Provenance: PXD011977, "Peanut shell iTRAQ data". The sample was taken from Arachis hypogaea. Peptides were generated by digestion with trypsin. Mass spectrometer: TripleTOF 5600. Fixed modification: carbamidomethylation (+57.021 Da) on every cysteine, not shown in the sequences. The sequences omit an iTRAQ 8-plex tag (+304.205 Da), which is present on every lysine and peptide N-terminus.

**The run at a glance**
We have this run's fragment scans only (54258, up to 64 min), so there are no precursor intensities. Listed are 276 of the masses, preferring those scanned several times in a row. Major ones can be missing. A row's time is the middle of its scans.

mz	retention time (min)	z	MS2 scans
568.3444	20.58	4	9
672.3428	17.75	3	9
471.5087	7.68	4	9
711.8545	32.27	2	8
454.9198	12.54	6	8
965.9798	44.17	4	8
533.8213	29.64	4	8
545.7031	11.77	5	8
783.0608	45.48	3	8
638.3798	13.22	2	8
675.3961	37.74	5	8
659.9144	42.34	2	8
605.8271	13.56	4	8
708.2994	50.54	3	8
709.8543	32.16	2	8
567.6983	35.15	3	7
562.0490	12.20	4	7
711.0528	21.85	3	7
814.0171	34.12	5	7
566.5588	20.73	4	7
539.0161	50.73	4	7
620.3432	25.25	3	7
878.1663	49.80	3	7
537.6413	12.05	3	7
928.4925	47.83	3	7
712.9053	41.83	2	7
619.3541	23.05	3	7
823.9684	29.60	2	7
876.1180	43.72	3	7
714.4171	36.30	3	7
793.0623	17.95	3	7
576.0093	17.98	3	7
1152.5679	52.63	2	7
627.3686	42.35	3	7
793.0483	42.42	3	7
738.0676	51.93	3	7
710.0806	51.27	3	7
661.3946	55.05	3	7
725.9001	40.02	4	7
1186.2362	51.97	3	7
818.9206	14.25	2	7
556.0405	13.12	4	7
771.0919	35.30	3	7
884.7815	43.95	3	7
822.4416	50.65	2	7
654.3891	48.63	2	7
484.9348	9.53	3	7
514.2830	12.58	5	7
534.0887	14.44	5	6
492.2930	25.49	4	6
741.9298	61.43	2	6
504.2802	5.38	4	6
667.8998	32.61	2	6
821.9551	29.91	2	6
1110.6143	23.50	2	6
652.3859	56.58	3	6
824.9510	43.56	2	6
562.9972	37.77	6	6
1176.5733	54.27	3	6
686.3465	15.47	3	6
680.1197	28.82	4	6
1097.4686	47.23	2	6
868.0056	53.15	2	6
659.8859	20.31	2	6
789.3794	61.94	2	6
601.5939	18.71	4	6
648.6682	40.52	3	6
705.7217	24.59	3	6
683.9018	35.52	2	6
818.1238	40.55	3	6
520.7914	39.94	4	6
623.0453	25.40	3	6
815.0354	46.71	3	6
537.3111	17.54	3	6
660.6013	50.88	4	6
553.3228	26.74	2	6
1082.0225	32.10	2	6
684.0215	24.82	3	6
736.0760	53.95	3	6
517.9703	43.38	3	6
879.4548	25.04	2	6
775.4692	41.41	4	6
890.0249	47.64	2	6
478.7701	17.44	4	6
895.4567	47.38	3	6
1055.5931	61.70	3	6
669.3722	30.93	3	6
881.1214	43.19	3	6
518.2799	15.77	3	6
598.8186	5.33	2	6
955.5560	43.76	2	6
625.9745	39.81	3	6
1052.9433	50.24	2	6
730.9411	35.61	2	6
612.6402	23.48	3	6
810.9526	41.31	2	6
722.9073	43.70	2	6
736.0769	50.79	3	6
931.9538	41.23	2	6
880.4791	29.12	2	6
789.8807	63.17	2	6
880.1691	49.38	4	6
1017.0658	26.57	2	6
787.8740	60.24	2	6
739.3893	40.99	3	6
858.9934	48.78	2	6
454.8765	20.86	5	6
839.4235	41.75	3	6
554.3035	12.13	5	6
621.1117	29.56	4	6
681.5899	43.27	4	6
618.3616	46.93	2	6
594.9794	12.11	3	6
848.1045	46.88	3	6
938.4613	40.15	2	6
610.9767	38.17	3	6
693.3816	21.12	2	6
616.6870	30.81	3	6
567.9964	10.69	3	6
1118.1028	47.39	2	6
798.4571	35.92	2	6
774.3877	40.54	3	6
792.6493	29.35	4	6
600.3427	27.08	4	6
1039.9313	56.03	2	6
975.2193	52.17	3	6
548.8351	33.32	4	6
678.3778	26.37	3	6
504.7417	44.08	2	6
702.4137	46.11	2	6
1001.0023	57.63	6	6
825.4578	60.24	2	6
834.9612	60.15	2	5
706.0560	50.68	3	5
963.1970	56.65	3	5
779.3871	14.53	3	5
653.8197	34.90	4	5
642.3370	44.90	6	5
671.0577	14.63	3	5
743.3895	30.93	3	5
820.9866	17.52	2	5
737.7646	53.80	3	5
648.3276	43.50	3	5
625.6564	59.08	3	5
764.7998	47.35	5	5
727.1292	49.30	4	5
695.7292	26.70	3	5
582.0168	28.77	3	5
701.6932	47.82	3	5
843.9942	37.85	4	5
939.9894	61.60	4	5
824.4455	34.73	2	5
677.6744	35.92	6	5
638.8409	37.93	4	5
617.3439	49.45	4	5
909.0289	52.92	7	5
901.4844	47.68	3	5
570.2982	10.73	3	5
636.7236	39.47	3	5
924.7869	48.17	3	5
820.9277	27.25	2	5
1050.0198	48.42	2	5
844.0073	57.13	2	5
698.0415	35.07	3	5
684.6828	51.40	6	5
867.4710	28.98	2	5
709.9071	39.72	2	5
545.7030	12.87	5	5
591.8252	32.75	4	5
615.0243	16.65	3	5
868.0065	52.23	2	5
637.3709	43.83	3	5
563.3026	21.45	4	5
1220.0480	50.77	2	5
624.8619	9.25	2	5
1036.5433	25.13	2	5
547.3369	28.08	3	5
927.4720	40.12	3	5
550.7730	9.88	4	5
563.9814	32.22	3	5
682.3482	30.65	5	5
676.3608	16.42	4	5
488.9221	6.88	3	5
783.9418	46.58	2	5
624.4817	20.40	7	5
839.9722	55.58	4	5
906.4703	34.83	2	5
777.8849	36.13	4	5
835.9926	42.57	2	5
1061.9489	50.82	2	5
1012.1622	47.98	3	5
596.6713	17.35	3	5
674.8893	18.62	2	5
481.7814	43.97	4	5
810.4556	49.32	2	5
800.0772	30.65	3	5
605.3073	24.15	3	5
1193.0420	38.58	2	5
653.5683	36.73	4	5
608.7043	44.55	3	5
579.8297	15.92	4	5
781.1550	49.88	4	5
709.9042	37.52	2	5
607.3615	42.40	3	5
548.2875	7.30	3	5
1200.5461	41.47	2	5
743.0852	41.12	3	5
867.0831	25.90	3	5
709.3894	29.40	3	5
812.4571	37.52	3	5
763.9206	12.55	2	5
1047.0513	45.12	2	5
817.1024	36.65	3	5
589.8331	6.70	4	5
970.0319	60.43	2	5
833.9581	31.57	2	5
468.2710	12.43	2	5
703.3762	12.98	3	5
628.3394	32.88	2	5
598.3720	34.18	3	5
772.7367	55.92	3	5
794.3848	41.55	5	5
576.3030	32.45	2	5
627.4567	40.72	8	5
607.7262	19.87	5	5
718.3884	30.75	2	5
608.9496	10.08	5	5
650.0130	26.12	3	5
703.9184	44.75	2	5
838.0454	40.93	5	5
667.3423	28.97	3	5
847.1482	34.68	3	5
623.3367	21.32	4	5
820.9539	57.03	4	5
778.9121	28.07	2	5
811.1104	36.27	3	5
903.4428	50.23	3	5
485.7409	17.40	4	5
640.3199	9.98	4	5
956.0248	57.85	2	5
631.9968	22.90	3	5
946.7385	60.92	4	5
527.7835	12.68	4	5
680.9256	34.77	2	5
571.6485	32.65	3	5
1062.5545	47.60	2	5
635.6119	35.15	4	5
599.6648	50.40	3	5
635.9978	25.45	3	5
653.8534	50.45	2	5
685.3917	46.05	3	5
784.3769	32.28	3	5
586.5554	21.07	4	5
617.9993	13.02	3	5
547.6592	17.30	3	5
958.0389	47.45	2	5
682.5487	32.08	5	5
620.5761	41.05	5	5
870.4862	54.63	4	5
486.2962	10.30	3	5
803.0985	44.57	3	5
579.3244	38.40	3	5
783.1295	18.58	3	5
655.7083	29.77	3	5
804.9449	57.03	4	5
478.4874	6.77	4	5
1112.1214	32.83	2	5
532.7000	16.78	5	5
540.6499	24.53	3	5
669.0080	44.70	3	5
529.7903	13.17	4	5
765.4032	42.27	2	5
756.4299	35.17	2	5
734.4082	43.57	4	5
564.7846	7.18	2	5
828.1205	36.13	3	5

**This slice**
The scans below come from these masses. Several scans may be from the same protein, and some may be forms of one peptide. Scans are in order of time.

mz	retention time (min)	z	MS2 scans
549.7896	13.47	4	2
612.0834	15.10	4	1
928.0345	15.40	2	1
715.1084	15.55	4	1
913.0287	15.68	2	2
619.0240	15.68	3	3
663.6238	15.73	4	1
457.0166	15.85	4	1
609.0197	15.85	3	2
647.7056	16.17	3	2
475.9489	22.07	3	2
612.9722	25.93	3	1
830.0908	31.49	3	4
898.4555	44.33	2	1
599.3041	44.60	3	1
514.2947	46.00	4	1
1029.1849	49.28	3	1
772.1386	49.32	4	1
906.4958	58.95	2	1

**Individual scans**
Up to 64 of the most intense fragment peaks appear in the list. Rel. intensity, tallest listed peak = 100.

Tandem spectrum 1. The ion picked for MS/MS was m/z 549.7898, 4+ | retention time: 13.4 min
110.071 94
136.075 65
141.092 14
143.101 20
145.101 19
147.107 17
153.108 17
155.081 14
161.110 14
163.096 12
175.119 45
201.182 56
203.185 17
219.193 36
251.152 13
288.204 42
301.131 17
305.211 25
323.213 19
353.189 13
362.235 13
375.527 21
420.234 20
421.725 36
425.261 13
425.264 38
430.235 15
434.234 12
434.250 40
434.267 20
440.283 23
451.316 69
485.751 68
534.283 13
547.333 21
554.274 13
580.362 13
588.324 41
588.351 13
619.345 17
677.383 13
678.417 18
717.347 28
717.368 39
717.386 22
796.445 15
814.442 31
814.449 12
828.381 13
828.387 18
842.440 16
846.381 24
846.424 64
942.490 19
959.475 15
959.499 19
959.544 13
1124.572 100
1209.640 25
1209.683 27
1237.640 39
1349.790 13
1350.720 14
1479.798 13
Interpreted peaks: y1 175.119, y2 288.204, y3 425.261, y4 588.324, y5 717.368, y6 846.424, y7 959.499, b1 420.234, b3 2+ 353.189, b4 842.440, b4 2+ 421.725, b5 2+ 485.751, b6 2+ 534.283, b7 1124.572, b7 3+ 375.527, b8 1237.640, b8 2+ 619.345, b9 1350.720, b10 1479.798, y6-H2O 828.387, y10-NH3 1209.640, b7-NH3 2+ 554.274, a3 677.383, a4 814.449, internal PG 155.081, internal HL 251.152, internal YH 301.131, H immonium 110.071, Y immonium 136.075, tag ion 305.211
Sequence: DREHQPGLLEEYHLR
Confidence: 0.99

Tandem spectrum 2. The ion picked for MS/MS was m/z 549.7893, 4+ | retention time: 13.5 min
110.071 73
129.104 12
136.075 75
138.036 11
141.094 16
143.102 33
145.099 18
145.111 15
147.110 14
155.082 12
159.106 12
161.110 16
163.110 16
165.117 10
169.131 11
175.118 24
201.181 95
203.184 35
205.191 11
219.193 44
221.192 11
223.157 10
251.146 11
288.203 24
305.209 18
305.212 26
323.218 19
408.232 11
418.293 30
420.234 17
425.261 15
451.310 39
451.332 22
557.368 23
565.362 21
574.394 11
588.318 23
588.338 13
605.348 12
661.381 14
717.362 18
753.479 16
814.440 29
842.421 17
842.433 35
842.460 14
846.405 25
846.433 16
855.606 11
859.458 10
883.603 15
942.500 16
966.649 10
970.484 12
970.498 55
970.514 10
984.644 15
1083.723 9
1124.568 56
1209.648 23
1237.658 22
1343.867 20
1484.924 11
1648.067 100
Same precursor as scan 1 and at about the same time. Recurring here: that scan's b7, b8, y1, y2, y3, y4, y5 and y6.
Interpreted peaks: y1 175.118, y2 288.203, y3 425.261, y4 588.318, y5 717.362, y6 846.405, b1 420.234, b4 842.433, b5 970.498, b7 1124.568, b8 1237.658, y3-NH3 408.232, a4 814.440, a5 942.500, H immonium 110.071, Y immonium 136.075, tag ion 305.212
Sequence: DREHQPGLLEEYHLR
Confidence: 0.99

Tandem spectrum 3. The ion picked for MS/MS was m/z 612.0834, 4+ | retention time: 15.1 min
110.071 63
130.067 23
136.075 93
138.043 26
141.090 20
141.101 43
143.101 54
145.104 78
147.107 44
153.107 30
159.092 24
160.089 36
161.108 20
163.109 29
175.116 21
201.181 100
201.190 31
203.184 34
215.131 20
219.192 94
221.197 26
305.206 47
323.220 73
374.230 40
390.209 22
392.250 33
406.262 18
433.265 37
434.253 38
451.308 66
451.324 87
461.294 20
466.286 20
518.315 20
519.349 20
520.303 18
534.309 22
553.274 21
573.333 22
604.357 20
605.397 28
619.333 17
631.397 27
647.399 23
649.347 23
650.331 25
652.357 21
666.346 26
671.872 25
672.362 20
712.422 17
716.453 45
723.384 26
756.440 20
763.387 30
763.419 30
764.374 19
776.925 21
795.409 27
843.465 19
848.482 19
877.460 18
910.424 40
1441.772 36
Interpreted peaks: y1 175.116, y3 390.209, y4 553.274, y5 666.346, y6 795.409, y7 910.424, y8 2+ 671.872, y9 1441.772, b1 433.265, b2 520.303, b3 649.347, b4 763.387, y10-NH3 2+ 776.925, internal VKD 647.399, Y immonium 136.075
Sequence: QSENLQVKDELYSQR
Confidence: 0.99

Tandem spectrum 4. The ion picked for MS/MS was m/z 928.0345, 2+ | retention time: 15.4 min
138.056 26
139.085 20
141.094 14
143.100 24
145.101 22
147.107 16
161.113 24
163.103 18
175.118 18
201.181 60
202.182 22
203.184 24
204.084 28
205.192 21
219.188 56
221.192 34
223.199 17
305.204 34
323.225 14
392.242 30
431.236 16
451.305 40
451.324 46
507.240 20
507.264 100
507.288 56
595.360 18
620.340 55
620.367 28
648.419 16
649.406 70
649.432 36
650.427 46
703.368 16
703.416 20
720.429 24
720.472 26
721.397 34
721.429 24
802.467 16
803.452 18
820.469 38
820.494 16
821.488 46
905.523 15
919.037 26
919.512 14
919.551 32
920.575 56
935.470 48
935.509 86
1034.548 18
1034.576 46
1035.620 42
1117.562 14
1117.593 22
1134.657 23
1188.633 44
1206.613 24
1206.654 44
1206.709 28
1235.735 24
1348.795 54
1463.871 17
Interpreted peaks: y1 451.324, y3 649.406, y5 821.488, y6 920.575, y8 1134.657, y9 1235.735, y10 1348.795, b1 392.242, b2 507.264, b3 620.367, b4 721.397, b5 820.469, b6 935.509, b7 1034.576, b9 1206.654, y4-NH3 703.416, b5-H2O 802.467, b8-H2O 1117.593, b9-H2O 1188.633, precursor-H2O 2+ 919.037, precursor-NH3 2+ 919.512
Sequence: SDITVDVTAPTK
Confidence: 0.99

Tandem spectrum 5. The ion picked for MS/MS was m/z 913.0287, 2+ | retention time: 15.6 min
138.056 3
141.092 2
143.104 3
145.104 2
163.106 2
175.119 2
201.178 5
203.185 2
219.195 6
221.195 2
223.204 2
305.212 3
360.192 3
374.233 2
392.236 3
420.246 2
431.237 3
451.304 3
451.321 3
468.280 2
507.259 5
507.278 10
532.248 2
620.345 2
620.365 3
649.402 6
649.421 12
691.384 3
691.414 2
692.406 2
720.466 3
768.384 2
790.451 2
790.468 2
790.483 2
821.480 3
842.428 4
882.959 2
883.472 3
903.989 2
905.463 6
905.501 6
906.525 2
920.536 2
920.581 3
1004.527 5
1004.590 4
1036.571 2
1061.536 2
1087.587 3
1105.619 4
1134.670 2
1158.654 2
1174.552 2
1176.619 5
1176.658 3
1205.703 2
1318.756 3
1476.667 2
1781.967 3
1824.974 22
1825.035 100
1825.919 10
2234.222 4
Interpreted peaks: y1 451.321, y3 649.421, y4 720.466, y6 920.581, y8 1134.670, y9 1205.703, b2 507.278, b3 620.365, b4 691.384, b5 790.468, b6 905.501, b8 1105.619, b9 1176.658, b8-H2O 1087.587, b9-H2O 1158.654
Sequence: SDIAVDVTAPTK
Confidence: 0.99

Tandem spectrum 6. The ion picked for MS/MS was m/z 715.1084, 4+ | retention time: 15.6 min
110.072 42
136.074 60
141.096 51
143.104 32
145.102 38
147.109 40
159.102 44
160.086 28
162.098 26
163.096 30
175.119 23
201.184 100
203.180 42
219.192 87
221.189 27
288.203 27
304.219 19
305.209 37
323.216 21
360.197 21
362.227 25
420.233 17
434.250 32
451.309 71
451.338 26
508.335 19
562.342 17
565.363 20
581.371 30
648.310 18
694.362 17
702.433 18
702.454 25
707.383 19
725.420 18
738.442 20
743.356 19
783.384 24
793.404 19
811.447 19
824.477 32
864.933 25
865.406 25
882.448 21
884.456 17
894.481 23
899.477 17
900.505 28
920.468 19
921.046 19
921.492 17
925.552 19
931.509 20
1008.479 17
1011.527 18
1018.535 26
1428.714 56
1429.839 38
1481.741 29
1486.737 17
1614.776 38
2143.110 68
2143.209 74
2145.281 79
Interpreted peaks: y1 451.309, y2 565.363, y5 899.477, y10 1486.737, b2 581.371, b4 811.447, b10 2+ 743.356, b11 1614.776, b15 2+ 1008.479, y5-NH3 882.448, H immonium 110.072, Y immonium 136.074
Sequence: YLTEHPDPNNENMVGYNNK
Confidence: 0.98

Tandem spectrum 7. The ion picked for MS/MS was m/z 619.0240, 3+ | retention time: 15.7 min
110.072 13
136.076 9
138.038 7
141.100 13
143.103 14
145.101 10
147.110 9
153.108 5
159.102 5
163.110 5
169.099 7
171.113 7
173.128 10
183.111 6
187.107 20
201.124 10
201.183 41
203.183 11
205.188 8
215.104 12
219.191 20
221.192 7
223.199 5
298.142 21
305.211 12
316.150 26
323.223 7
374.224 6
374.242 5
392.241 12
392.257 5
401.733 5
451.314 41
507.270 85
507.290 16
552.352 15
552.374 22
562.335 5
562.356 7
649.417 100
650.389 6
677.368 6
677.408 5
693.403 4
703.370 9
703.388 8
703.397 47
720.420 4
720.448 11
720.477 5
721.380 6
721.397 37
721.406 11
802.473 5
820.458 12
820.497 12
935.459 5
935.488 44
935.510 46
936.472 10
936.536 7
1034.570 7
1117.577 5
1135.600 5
The same neutral mass as scan 4, in a different charge state and at about the same time. Shared peaks include that scan's b1, b2, b4, b5, b6, b7, y1 and y3.
Interpreted peaks: y1 451.314, y2 552.374, y3 649.417, y4 720.448, b1 392.241, b2 507.270, b4 721.406, b5 820.458, b6 935.488, b7 1034.570, b8 1135.600, b4-H2O 703.397, b5-H2O 802.473, b8-H2O 1117.577, a4 693.403, internal TVD 316.150, tag ion 305.211
Sequence: SDITVDVTAPTK
Confidence: 0.99

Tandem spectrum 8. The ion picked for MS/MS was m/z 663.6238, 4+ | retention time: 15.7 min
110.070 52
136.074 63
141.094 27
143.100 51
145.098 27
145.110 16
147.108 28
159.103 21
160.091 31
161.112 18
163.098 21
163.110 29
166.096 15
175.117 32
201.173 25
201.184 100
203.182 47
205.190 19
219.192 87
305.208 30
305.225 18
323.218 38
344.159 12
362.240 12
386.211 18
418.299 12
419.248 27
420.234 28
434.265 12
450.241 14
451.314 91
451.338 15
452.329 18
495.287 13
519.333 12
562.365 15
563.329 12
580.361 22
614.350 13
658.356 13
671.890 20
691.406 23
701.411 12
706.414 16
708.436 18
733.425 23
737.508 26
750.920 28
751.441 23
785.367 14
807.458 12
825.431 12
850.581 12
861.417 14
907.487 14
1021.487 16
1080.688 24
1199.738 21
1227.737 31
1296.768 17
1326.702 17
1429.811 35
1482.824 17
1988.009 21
Interpreted peaks: y1 451.314, y2 580.361, b1 737.508, b2 850.581, b4 1080.688, b5 1227.737, b6 2+ 671.890, b7 1429.811, b8 2+ 750.920, b9 2+ 807.458, y2-NH3 563.329, y3-NH3 691.406, y6-NH3 1021.487, b7-H2O 2+ 706.414, b8-H2O 1482.824, tag ion 305.208
Sequence: KITEFN(deam)SALQSDQEK
Confidence: 0.98

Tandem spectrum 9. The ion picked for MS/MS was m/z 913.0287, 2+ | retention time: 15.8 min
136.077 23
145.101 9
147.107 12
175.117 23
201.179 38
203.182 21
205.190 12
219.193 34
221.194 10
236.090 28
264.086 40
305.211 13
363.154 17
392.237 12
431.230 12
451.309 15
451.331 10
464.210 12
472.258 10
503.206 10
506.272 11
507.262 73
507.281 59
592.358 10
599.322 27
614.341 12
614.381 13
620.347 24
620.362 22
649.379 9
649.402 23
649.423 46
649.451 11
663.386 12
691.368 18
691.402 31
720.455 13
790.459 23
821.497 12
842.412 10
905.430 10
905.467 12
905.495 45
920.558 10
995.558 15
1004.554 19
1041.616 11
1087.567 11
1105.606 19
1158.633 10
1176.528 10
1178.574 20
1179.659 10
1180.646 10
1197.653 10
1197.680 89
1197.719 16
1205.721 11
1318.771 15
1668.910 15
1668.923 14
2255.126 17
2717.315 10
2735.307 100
The same precursor as scan 5 and at about the same time. The peaks in common include that scan's b2, b3, b5, b6, b8, y3, y4 and y9.
Interpreted peaks: y3 649.423, y4 720.455, y5 821.497, y6 920.558, y9 1205.721, y10 1318.771, b1 392.237, b2 507.281, b3 620.362, b4 691.402, b5 790.459, b6 905.495, b7 1004.554, b8 1105.606, b9-H2O 1158.633, a3 592.358, tag ion 305.211
Sequence: SDIAVDVTAPTK
Confidence: 0.99

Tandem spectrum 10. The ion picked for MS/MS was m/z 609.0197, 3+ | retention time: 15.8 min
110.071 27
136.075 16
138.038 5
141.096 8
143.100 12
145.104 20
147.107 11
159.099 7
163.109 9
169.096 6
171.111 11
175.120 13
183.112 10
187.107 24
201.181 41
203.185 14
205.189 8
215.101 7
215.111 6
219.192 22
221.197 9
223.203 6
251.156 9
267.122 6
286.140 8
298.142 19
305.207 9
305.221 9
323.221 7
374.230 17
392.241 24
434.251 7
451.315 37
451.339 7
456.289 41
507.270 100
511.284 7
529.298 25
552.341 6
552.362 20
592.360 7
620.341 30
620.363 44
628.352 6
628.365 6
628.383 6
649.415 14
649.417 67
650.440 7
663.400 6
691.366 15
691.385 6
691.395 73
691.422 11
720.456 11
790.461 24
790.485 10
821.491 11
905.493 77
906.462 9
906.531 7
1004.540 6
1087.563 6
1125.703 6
Same neutral mass as scan 5, in a different charge state and at about the same time. Shared peaks include that scan's b2, b3, b4, b5, b6, y1, y3 and y4.
Interpreted peaks: y1 451.315, y2 552.362, y3 649.417, y4 720.456, y5 821.491, b1 392.241, b2 507.270, b3 620.363, b4 691.395, b5 790.461, b6 905.493, b7 1004.540, a3 592.360, a4 663.400, internal AP 169.096, internal AV 171.111, internal VD-CO 187.107, internal VD 215.101, internal AVD 286.140
Sequence: SDIAVDVTAPTK
Confidence: 0.99

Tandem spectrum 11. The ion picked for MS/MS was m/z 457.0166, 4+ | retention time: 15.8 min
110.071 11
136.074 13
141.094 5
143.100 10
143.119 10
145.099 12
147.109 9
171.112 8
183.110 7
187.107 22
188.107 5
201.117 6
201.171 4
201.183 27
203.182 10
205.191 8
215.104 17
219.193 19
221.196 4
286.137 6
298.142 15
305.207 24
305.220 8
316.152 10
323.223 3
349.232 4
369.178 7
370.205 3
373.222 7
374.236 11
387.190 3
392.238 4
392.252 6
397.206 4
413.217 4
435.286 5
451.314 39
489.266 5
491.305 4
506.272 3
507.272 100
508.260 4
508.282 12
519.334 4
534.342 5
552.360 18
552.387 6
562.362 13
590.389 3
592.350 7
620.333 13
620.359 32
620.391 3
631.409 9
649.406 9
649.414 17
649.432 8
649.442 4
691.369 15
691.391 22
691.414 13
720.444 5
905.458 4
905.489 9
Same neutral mass as scan 10, at another charge and at about the same time. The peaks in common include that scan's b2, b3, b4, b6, y1, y2, y3 and y4.
Interpreted peaks: y1 451.314, y2 552.360, y3 649.414, y4 720.444, b1 392.238, b2 507.272, b3 620.359, b4 691.391, b6 905.489, y2-H2O 534.342, y3-H2O 631.409, b2-H2O 489.266, a3 592.350, internal AVD 286.137
Sequence: SDIAVDVTAPTK
Confidence: 0.99

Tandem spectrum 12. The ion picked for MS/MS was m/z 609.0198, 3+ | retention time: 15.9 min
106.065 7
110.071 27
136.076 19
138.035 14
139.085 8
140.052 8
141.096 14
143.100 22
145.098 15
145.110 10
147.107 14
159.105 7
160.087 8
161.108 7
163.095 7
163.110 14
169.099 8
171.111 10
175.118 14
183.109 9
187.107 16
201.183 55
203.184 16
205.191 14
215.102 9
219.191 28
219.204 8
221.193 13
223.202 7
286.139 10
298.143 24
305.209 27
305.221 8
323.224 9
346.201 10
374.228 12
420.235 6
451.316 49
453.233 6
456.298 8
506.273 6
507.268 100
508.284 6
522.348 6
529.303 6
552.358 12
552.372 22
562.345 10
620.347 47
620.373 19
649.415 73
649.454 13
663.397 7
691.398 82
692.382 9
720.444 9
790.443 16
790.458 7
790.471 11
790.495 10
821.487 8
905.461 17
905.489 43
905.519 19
Same neutral mass as scan 11, at another charge and at about the same time. The peaks in common include scan 11's b2, b3, b4, b6, y1, y2, y3 and y4.
Interpreted peaks: y1 451.316, y2 552.372, y3 649.415, y4 720.444, y5 821.487, b2 507.268, b3 620.347, b4 691.398, b5 790.458, b6 905.489, a4 663.397, internal AVD 286.139, tag ion 305.209
Sequence: SDIAVDVTAPTK
Confidence: 0.99

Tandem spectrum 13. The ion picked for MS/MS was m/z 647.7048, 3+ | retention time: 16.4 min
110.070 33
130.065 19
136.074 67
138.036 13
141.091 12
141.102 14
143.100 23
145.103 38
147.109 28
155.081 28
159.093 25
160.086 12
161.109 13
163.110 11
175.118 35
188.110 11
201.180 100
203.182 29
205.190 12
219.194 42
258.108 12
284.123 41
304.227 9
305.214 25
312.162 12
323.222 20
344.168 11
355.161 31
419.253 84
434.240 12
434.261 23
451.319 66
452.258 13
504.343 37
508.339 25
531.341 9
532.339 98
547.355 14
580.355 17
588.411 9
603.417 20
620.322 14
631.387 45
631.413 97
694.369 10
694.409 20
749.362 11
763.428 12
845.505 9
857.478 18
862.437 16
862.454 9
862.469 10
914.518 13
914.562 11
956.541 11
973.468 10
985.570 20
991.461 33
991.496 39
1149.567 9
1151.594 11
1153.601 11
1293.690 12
Interpreted peaks: y1 451.319, y2 580.355, y3 694.409, y4 857.478, y5 956.541, b1 419.253, b2 532.339, b3 631.413, b6 914.518, b7 985.570, a2 504.343, a3 603.417, internal GEA 258.108, internal PGE 284.123, internal PGEA 355.161, Y immonium 136.074, tag ion 305.214
Sequence: NLVPGEAVYNEK
Confidence: 0.99

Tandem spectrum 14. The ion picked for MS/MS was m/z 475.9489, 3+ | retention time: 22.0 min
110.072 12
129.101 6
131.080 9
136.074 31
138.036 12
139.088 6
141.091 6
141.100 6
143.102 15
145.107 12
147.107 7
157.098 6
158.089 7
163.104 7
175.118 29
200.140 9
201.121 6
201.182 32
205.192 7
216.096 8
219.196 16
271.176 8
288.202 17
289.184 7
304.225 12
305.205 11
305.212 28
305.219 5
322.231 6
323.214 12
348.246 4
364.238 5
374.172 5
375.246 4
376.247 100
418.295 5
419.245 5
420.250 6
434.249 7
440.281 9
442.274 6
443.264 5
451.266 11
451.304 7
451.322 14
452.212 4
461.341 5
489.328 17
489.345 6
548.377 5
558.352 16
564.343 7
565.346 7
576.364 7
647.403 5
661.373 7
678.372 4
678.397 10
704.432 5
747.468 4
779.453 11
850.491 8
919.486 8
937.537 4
Interpreted peaks: y1 175.118, y2 288.202, y3 451.266, y4 564.343, y5 678.397, y6 779.453, y7 850.491, b1 376.247, b2 489.328, b3 576.364, b4 647.403, y1-NH3 158.089, y2-NH3 271.176, y5-NH3 661.373, y8-H2O 919.486, b3-H2O 558.352, a2 461.341, a3 548.377, internal IS 201.121, internal TN 216.096, Y immonium 136.074, tag ion 305.212
Sequence: AISATNLYLR
Confidence: 0.99

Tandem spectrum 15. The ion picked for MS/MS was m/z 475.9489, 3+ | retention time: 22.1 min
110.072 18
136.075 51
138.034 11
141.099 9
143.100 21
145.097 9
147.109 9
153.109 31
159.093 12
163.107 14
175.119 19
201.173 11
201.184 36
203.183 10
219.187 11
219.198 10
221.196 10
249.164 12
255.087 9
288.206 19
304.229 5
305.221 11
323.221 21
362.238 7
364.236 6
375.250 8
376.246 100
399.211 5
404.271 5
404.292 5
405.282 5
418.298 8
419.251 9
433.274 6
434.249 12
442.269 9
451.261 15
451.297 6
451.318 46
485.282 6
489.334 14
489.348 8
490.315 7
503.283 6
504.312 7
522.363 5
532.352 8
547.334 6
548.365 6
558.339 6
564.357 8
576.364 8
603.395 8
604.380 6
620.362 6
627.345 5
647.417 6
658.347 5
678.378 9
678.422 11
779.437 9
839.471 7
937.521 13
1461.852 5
Same precursor as scan 14 and at about the same time. The peaks in common include scan 14's b1, b2, b3, y1, y2, y3, y4 and y6.
Interpreted peaks: y1 175.119, y2 288.206, y3 451.261, y4 564.357, y6 779.437, y8 937.521, b1 376.246, b2 489.334, b3 576.364, y4-NH3 547.334, a3 548.365, Y immonium 136.075
Sequence: AISATNLYLR
Confidence: 0.99

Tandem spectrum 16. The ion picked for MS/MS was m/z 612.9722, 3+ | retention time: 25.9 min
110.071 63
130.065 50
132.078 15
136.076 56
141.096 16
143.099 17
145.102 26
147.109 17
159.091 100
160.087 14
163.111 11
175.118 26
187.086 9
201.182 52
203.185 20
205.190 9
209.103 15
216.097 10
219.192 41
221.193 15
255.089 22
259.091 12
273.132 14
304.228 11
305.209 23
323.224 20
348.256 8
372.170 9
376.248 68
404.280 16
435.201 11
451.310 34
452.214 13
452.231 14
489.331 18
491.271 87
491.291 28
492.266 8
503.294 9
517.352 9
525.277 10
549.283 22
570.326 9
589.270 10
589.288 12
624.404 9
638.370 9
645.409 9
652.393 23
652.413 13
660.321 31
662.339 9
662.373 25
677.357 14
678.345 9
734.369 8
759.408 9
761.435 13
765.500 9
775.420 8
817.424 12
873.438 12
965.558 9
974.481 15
Interpreted peaks: y1 175.118, y3 452.231, y4 589.288, y5 660.321, y7 873.438, y8 974.481, b1 376.248, b2 491.271, b3 677.357, y3-NH3 435.201, a1 348.256, internal AHY 372.170, H immonium 110.071, Y immonium 136.076, W immonium 159.091
Sequence: ADWWTNVAHYNR
Confidence: 0.99

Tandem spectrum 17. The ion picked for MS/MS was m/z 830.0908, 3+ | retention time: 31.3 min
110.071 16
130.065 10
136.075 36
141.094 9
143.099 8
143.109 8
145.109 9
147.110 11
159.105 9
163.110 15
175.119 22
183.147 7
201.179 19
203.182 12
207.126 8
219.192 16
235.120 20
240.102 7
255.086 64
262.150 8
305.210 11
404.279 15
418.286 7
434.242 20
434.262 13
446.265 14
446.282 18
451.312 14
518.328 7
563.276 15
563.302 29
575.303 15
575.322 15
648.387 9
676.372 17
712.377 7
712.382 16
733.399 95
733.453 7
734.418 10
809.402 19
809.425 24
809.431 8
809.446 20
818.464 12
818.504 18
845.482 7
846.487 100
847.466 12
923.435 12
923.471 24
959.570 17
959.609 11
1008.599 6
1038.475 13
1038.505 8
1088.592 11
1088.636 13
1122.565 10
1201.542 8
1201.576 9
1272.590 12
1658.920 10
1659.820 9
Interpreted peaks: y1 175.119, y2 262.150, y4 446.265, y5 575.322, y6 712.377, y7 809.425, y8 923.471, y9 1038.505, y10 1201.576, y11 1272.590, b1 434.262, b2 563.302, b3 676.372, b4 733.399, b5 846.487, b6 959.570, a3 648.387, internal PH-CO 207.126, internal PH 235.120, H immonium 110.071, Y immonium 136.075, tag ion 305.210
Sequence: EELGLIEQAYDNPHEALSR
Confidence: 0.99

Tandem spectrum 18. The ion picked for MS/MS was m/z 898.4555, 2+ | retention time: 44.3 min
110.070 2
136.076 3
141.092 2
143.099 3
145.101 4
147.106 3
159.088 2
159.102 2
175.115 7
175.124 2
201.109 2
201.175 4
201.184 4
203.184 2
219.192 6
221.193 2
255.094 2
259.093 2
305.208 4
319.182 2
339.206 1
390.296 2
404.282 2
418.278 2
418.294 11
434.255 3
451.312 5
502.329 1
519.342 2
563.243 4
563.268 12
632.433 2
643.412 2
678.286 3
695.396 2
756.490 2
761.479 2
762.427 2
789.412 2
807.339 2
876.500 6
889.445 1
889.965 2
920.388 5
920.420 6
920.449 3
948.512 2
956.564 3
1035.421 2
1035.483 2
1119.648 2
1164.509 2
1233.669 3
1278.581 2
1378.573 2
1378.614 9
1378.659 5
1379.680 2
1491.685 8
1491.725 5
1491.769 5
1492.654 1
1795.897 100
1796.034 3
Interpreted peaks: y4 563.268, y5 678.286, y6 807.339, y7 920.420, y8 1035.421, y9 1164.509, y11 1378.614, b1 418.294, b2 519.342, b3 632.433, b4 761.479, b5 876.500, b8 1233.669, a1 390.296, precursor-H2O 2+ 889.445
Sequence: LTLEDLEDSWDR
Confidence: 0.99

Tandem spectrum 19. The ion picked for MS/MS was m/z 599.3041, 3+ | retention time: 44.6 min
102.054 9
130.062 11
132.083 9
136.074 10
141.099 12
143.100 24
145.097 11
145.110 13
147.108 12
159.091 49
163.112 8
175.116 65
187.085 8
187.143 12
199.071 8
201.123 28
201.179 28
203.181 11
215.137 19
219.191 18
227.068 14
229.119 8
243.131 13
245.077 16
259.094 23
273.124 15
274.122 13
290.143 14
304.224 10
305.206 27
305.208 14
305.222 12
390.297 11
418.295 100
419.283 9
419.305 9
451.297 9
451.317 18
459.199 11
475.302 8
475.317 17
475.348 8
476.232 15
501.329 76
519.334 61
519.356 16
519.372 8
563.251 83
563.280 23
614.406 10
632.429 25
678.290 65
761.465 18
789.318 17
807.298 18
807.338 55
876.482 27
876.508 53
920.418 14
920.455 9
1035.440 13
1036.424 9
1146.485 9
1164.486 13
The same neutral mass as scan 18, in a different charge state and at about the same time. Shared peaks include scan 18's b3, b4, b5, y5, y6, y7, y8 and y9.
Interpreted peaks: y1 175.116, y2 290.143, y3 476.232, y4 563.251, y5 678.290, y6 807.338, y7 920.418, y8 1035.440, y9 1164.486, b1 418.295, b2 519.334, b3 632.429, b4 761.465, b5 876.508, y2-NH3 273.124, y3-NH3 459.199, y6-H2O 789.318, y9-H2O 1146.485, b2-H2O 501.329, b3-H2O 614.406, a1 390.297, internal TL-CO 187.143, internal DL-CO 201.123, internal TL 215.137, internal ED-H2O 227.068, internal DL 229.119, internal ED 245.077, E immonium 102.054, W immonium 159.091
Sequence: LTLEDLEDSWDR
Confidence: 0.99

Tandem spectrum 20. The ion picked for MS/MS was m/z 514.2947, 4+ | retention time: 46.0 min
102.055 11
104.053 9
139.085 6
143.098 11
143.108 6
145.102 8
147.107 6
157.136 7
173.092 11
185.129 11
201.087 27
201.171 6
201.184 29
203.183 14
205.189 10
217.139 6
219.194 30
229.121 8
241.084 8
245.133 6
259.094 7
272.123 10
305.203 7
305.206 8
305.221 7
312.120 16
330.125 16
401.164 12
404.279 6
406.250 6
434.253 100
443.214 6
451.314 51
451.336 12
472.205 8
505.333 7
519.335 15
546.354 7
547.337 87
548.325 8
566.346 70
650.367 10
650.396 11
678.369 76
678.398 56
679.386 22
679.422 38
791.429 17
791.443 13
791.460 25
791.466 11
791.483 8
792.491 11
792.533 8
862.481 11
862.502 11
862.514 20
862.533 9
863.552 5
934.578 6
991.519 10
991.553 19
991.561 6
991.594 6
Interpreted peaks: y1 451.314, y2 566.346, y3 679.422, y5 863.552, y6 934.578, b1 434.253, b2 547.337, b3 678.369, b4 791.466, b5 862.502, b6 991.553, y2-H2O 548.325, a2 519.335, a3 650.396, internal AE-CO 173.092, internal LA 185.129, internal AE 201.087, internal LM 245.133, internal EAA 272.123, internal AEE-H2O 312.120, internal AEE 330.125, internal AEEA 401.164, internal LAEE 443.214, E immonium 102.055, M immonium 104.053
Sequence: ELMLAEEAALLDK
Confidence: 0.99

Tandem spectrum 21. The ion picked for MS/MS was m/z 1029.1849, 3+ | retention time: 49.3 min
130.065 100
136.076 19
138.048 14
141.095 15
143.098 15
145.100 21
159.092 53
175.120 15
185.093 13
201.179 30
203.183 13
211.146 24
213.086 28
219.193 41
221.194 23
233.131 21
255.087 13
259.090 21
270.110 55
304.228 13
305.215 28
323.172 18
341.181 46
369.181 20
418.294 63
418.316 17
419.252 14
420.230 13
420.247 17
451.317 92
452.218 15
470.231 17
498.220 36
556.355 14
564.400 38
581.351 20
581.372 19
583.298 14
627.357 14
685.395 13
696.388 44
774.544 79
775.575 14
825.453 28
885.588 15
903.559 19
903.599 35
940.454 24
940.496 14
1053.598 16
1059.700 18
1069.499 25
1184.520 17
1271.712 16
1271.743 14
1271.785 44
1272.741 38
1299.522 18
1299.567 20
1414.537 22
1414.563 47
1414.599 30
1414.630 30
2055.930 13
Interpreted peaks: y1 451.317, y2 564.400, y4 774.544, y5 903.599, y9 1271.743, b1 418.294, b2 581.351, b3 696.388, b5 940.454, b6 1069.499, b7 1184.520, b8 1299.567, b9 1414.563, y5-H2O 885.588, internal PDG 270.110, internal PDGVE 498.220, Y immonium 136.076, W immonium 159.092
Sequence: IYDEDEDDDWTLPDGVEPLLK
Confidence: 0.99

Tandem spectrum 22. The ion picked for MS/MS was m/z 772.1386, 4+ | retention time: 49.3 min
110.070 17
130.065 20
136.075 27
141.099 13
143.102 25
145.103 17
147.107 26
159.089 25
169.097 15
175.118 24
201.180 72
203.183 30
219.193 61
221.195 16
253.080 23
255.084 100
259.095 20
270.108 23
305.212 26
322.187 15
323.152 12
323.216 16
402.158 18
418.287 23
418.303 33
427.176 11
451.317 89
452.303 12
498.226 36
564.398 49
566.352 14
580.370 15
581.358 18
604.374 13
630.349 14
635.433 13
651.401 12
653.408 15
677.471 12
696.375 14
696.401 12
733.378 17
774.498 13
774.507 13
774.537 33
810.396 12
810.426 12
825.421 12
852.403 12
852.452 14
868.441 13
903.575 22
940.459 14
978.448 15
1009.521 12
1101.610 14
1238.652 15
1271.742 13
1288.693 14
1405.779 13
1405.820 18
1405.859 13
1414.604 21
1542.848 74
The same neutral mass as scan 21, in a different charge state and at about the same time. The peaks in common include scan 21's b1, b2, b3, b5, y1, y2, y4 and y9.
Interpreted peaks: y1 451.317, y2 564.398, y4 774.537, y5 903.575, y5 2+ 452.303, y9 1271.742, b1 418.303, b2 581.358, b3 696.375, b4 825.421, b5 940.459, b9 1414.604, internal PDG 270.108, Y immonium 136.075, W immonium 159.089, tag ion 305.212
Sequence: IYDEDEDDDWTLPDGVEPLLK
Confidence: 0.99

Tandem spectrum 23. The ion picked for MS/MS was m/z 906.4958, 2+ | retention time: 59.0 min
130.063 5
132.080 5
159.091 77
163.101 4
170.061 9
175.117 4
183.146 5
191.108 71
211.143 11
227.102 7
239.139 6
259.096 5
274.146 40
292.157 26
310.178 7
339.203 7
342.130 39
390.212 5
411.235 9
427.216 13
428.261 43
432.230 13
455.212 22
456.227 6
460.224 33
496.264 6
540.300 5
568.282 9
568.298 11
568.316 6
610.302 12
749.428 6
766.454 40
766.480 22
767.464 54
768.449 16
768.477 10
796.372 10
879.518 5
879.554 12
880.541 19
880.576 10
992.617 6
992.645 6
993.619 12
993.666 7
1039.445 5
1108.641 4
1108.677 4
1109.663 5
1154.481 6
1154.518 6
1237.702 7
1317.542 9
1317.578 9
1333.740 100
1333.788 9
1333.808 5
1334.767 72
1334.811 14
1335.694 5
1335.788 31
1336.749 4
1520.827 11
Interpreted peaks: y1 175.117, b4 767.464, b5 880.541, b6 993.619, b8 1237.702
Sequence: LFTTLLEDLDTAR
Confidence: 0.25
Could also be: something else (0.75)

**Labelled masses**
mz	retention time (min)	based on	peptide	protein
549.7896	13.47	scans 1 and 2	DREHQPGLLEEYHLR	MICOS complex subunit MIC60 (A0A444ZX73)
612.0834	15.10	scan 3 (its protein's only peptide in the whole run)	QSENLQVKDELYSQR	CNH domain-containing protein (A0A444WS48) (rests on one peptide)
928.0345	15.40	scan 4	SDITVDVTAPTK	a variant or close relative of MICOS complex subunit MIC60 (A0A444ZX73)
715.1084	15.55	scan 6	YLTEHPDPNNENMVGYNNK	MPN domain-containing protein (A0A445CIN5)
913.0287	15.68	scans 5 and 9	SDIAVDVTAPTK	MICOS complex subunit MIC60 (A0A444ZX73)
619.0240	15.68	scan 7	SDITVDVTAPTK	a variant or close relative of MICOS complex subunit MIC60 (A0A444ZX73)
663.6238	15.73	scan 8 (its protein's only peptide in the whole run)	KITEFN(deam)SALQSDQEK	Phospholipase A-2-activating protein (A0A445A8S8) (rests on one peptide)
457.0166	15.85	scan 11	SDIAVDVTAPTK	MICOS complex subunit MIC60 (A0A444ZX73)
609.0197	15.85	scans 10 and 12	SDIAVDVTAPTK	MICOS complex subunit MIC60 (A0A444ZX73)
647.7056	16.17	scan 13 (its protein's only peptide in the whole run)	NLVPGEAVYNEK	Mediator of RNA polymerase II transcription subunit 36a (A0A445CYZ8) (rests on one peptide)
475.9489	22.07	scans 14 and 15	AISATNLYLR	MPN domain-containing protein (A0A445CIN5)
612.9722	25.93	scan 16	ADWWTNVAHYNR	MPN domain-containing protein (A0A445CIN5)
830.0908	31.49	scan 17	EELGLIEQAYDNPHEALSR	MPN domain-containing protein (A0A445CIN5)
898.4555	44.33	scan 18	LTLEDLEDSWDR	MPN domain-containing protein (A0A445CIN5)
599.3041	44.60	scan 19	LTLEDLEDSWDR	MPN domain-containing protein (A0A445CIN5)
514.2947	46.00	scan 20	ELMLAEEAALLDK	MICOS complex subunit MIC60 (A0A444ZX73)
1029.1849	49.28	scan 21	IYDEDEDDDWTLPDGVEPLLK	MPN domain-containing protein (A0A445CIN5)
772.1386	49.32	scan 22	IYDEDEDDDWTLPDGVEPLLK	MPN domain-containing protein (A0A445CIN5)
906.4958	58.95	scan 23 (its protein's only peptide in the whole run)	LFTTLLEDLDTAR (only a guess)	Pentatricopeptide repeat-containing protein (A0A445B7F9), if the peptide is right (rests on one peptide)

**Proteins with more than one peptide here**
- Scans 1, 2, 4, 5, 7, 9, 10, 11, 12 and 20: 4 peptides of MICOS complex subunit MIC60 (Ahy_B03g063449, A0A444ZX73) or of its close relatives.
- Scans 6, 14, 15, 16, 17, 18, 19, 21 and 22: 6 peptides of MPN domain-containing protein (Ahy_A07g037399, A0A445CIN5). These scans cover residues 390-410, 764-775, 879-897, 1130-1148, 1421-1432 and 2087-2096 of its 2346 residues.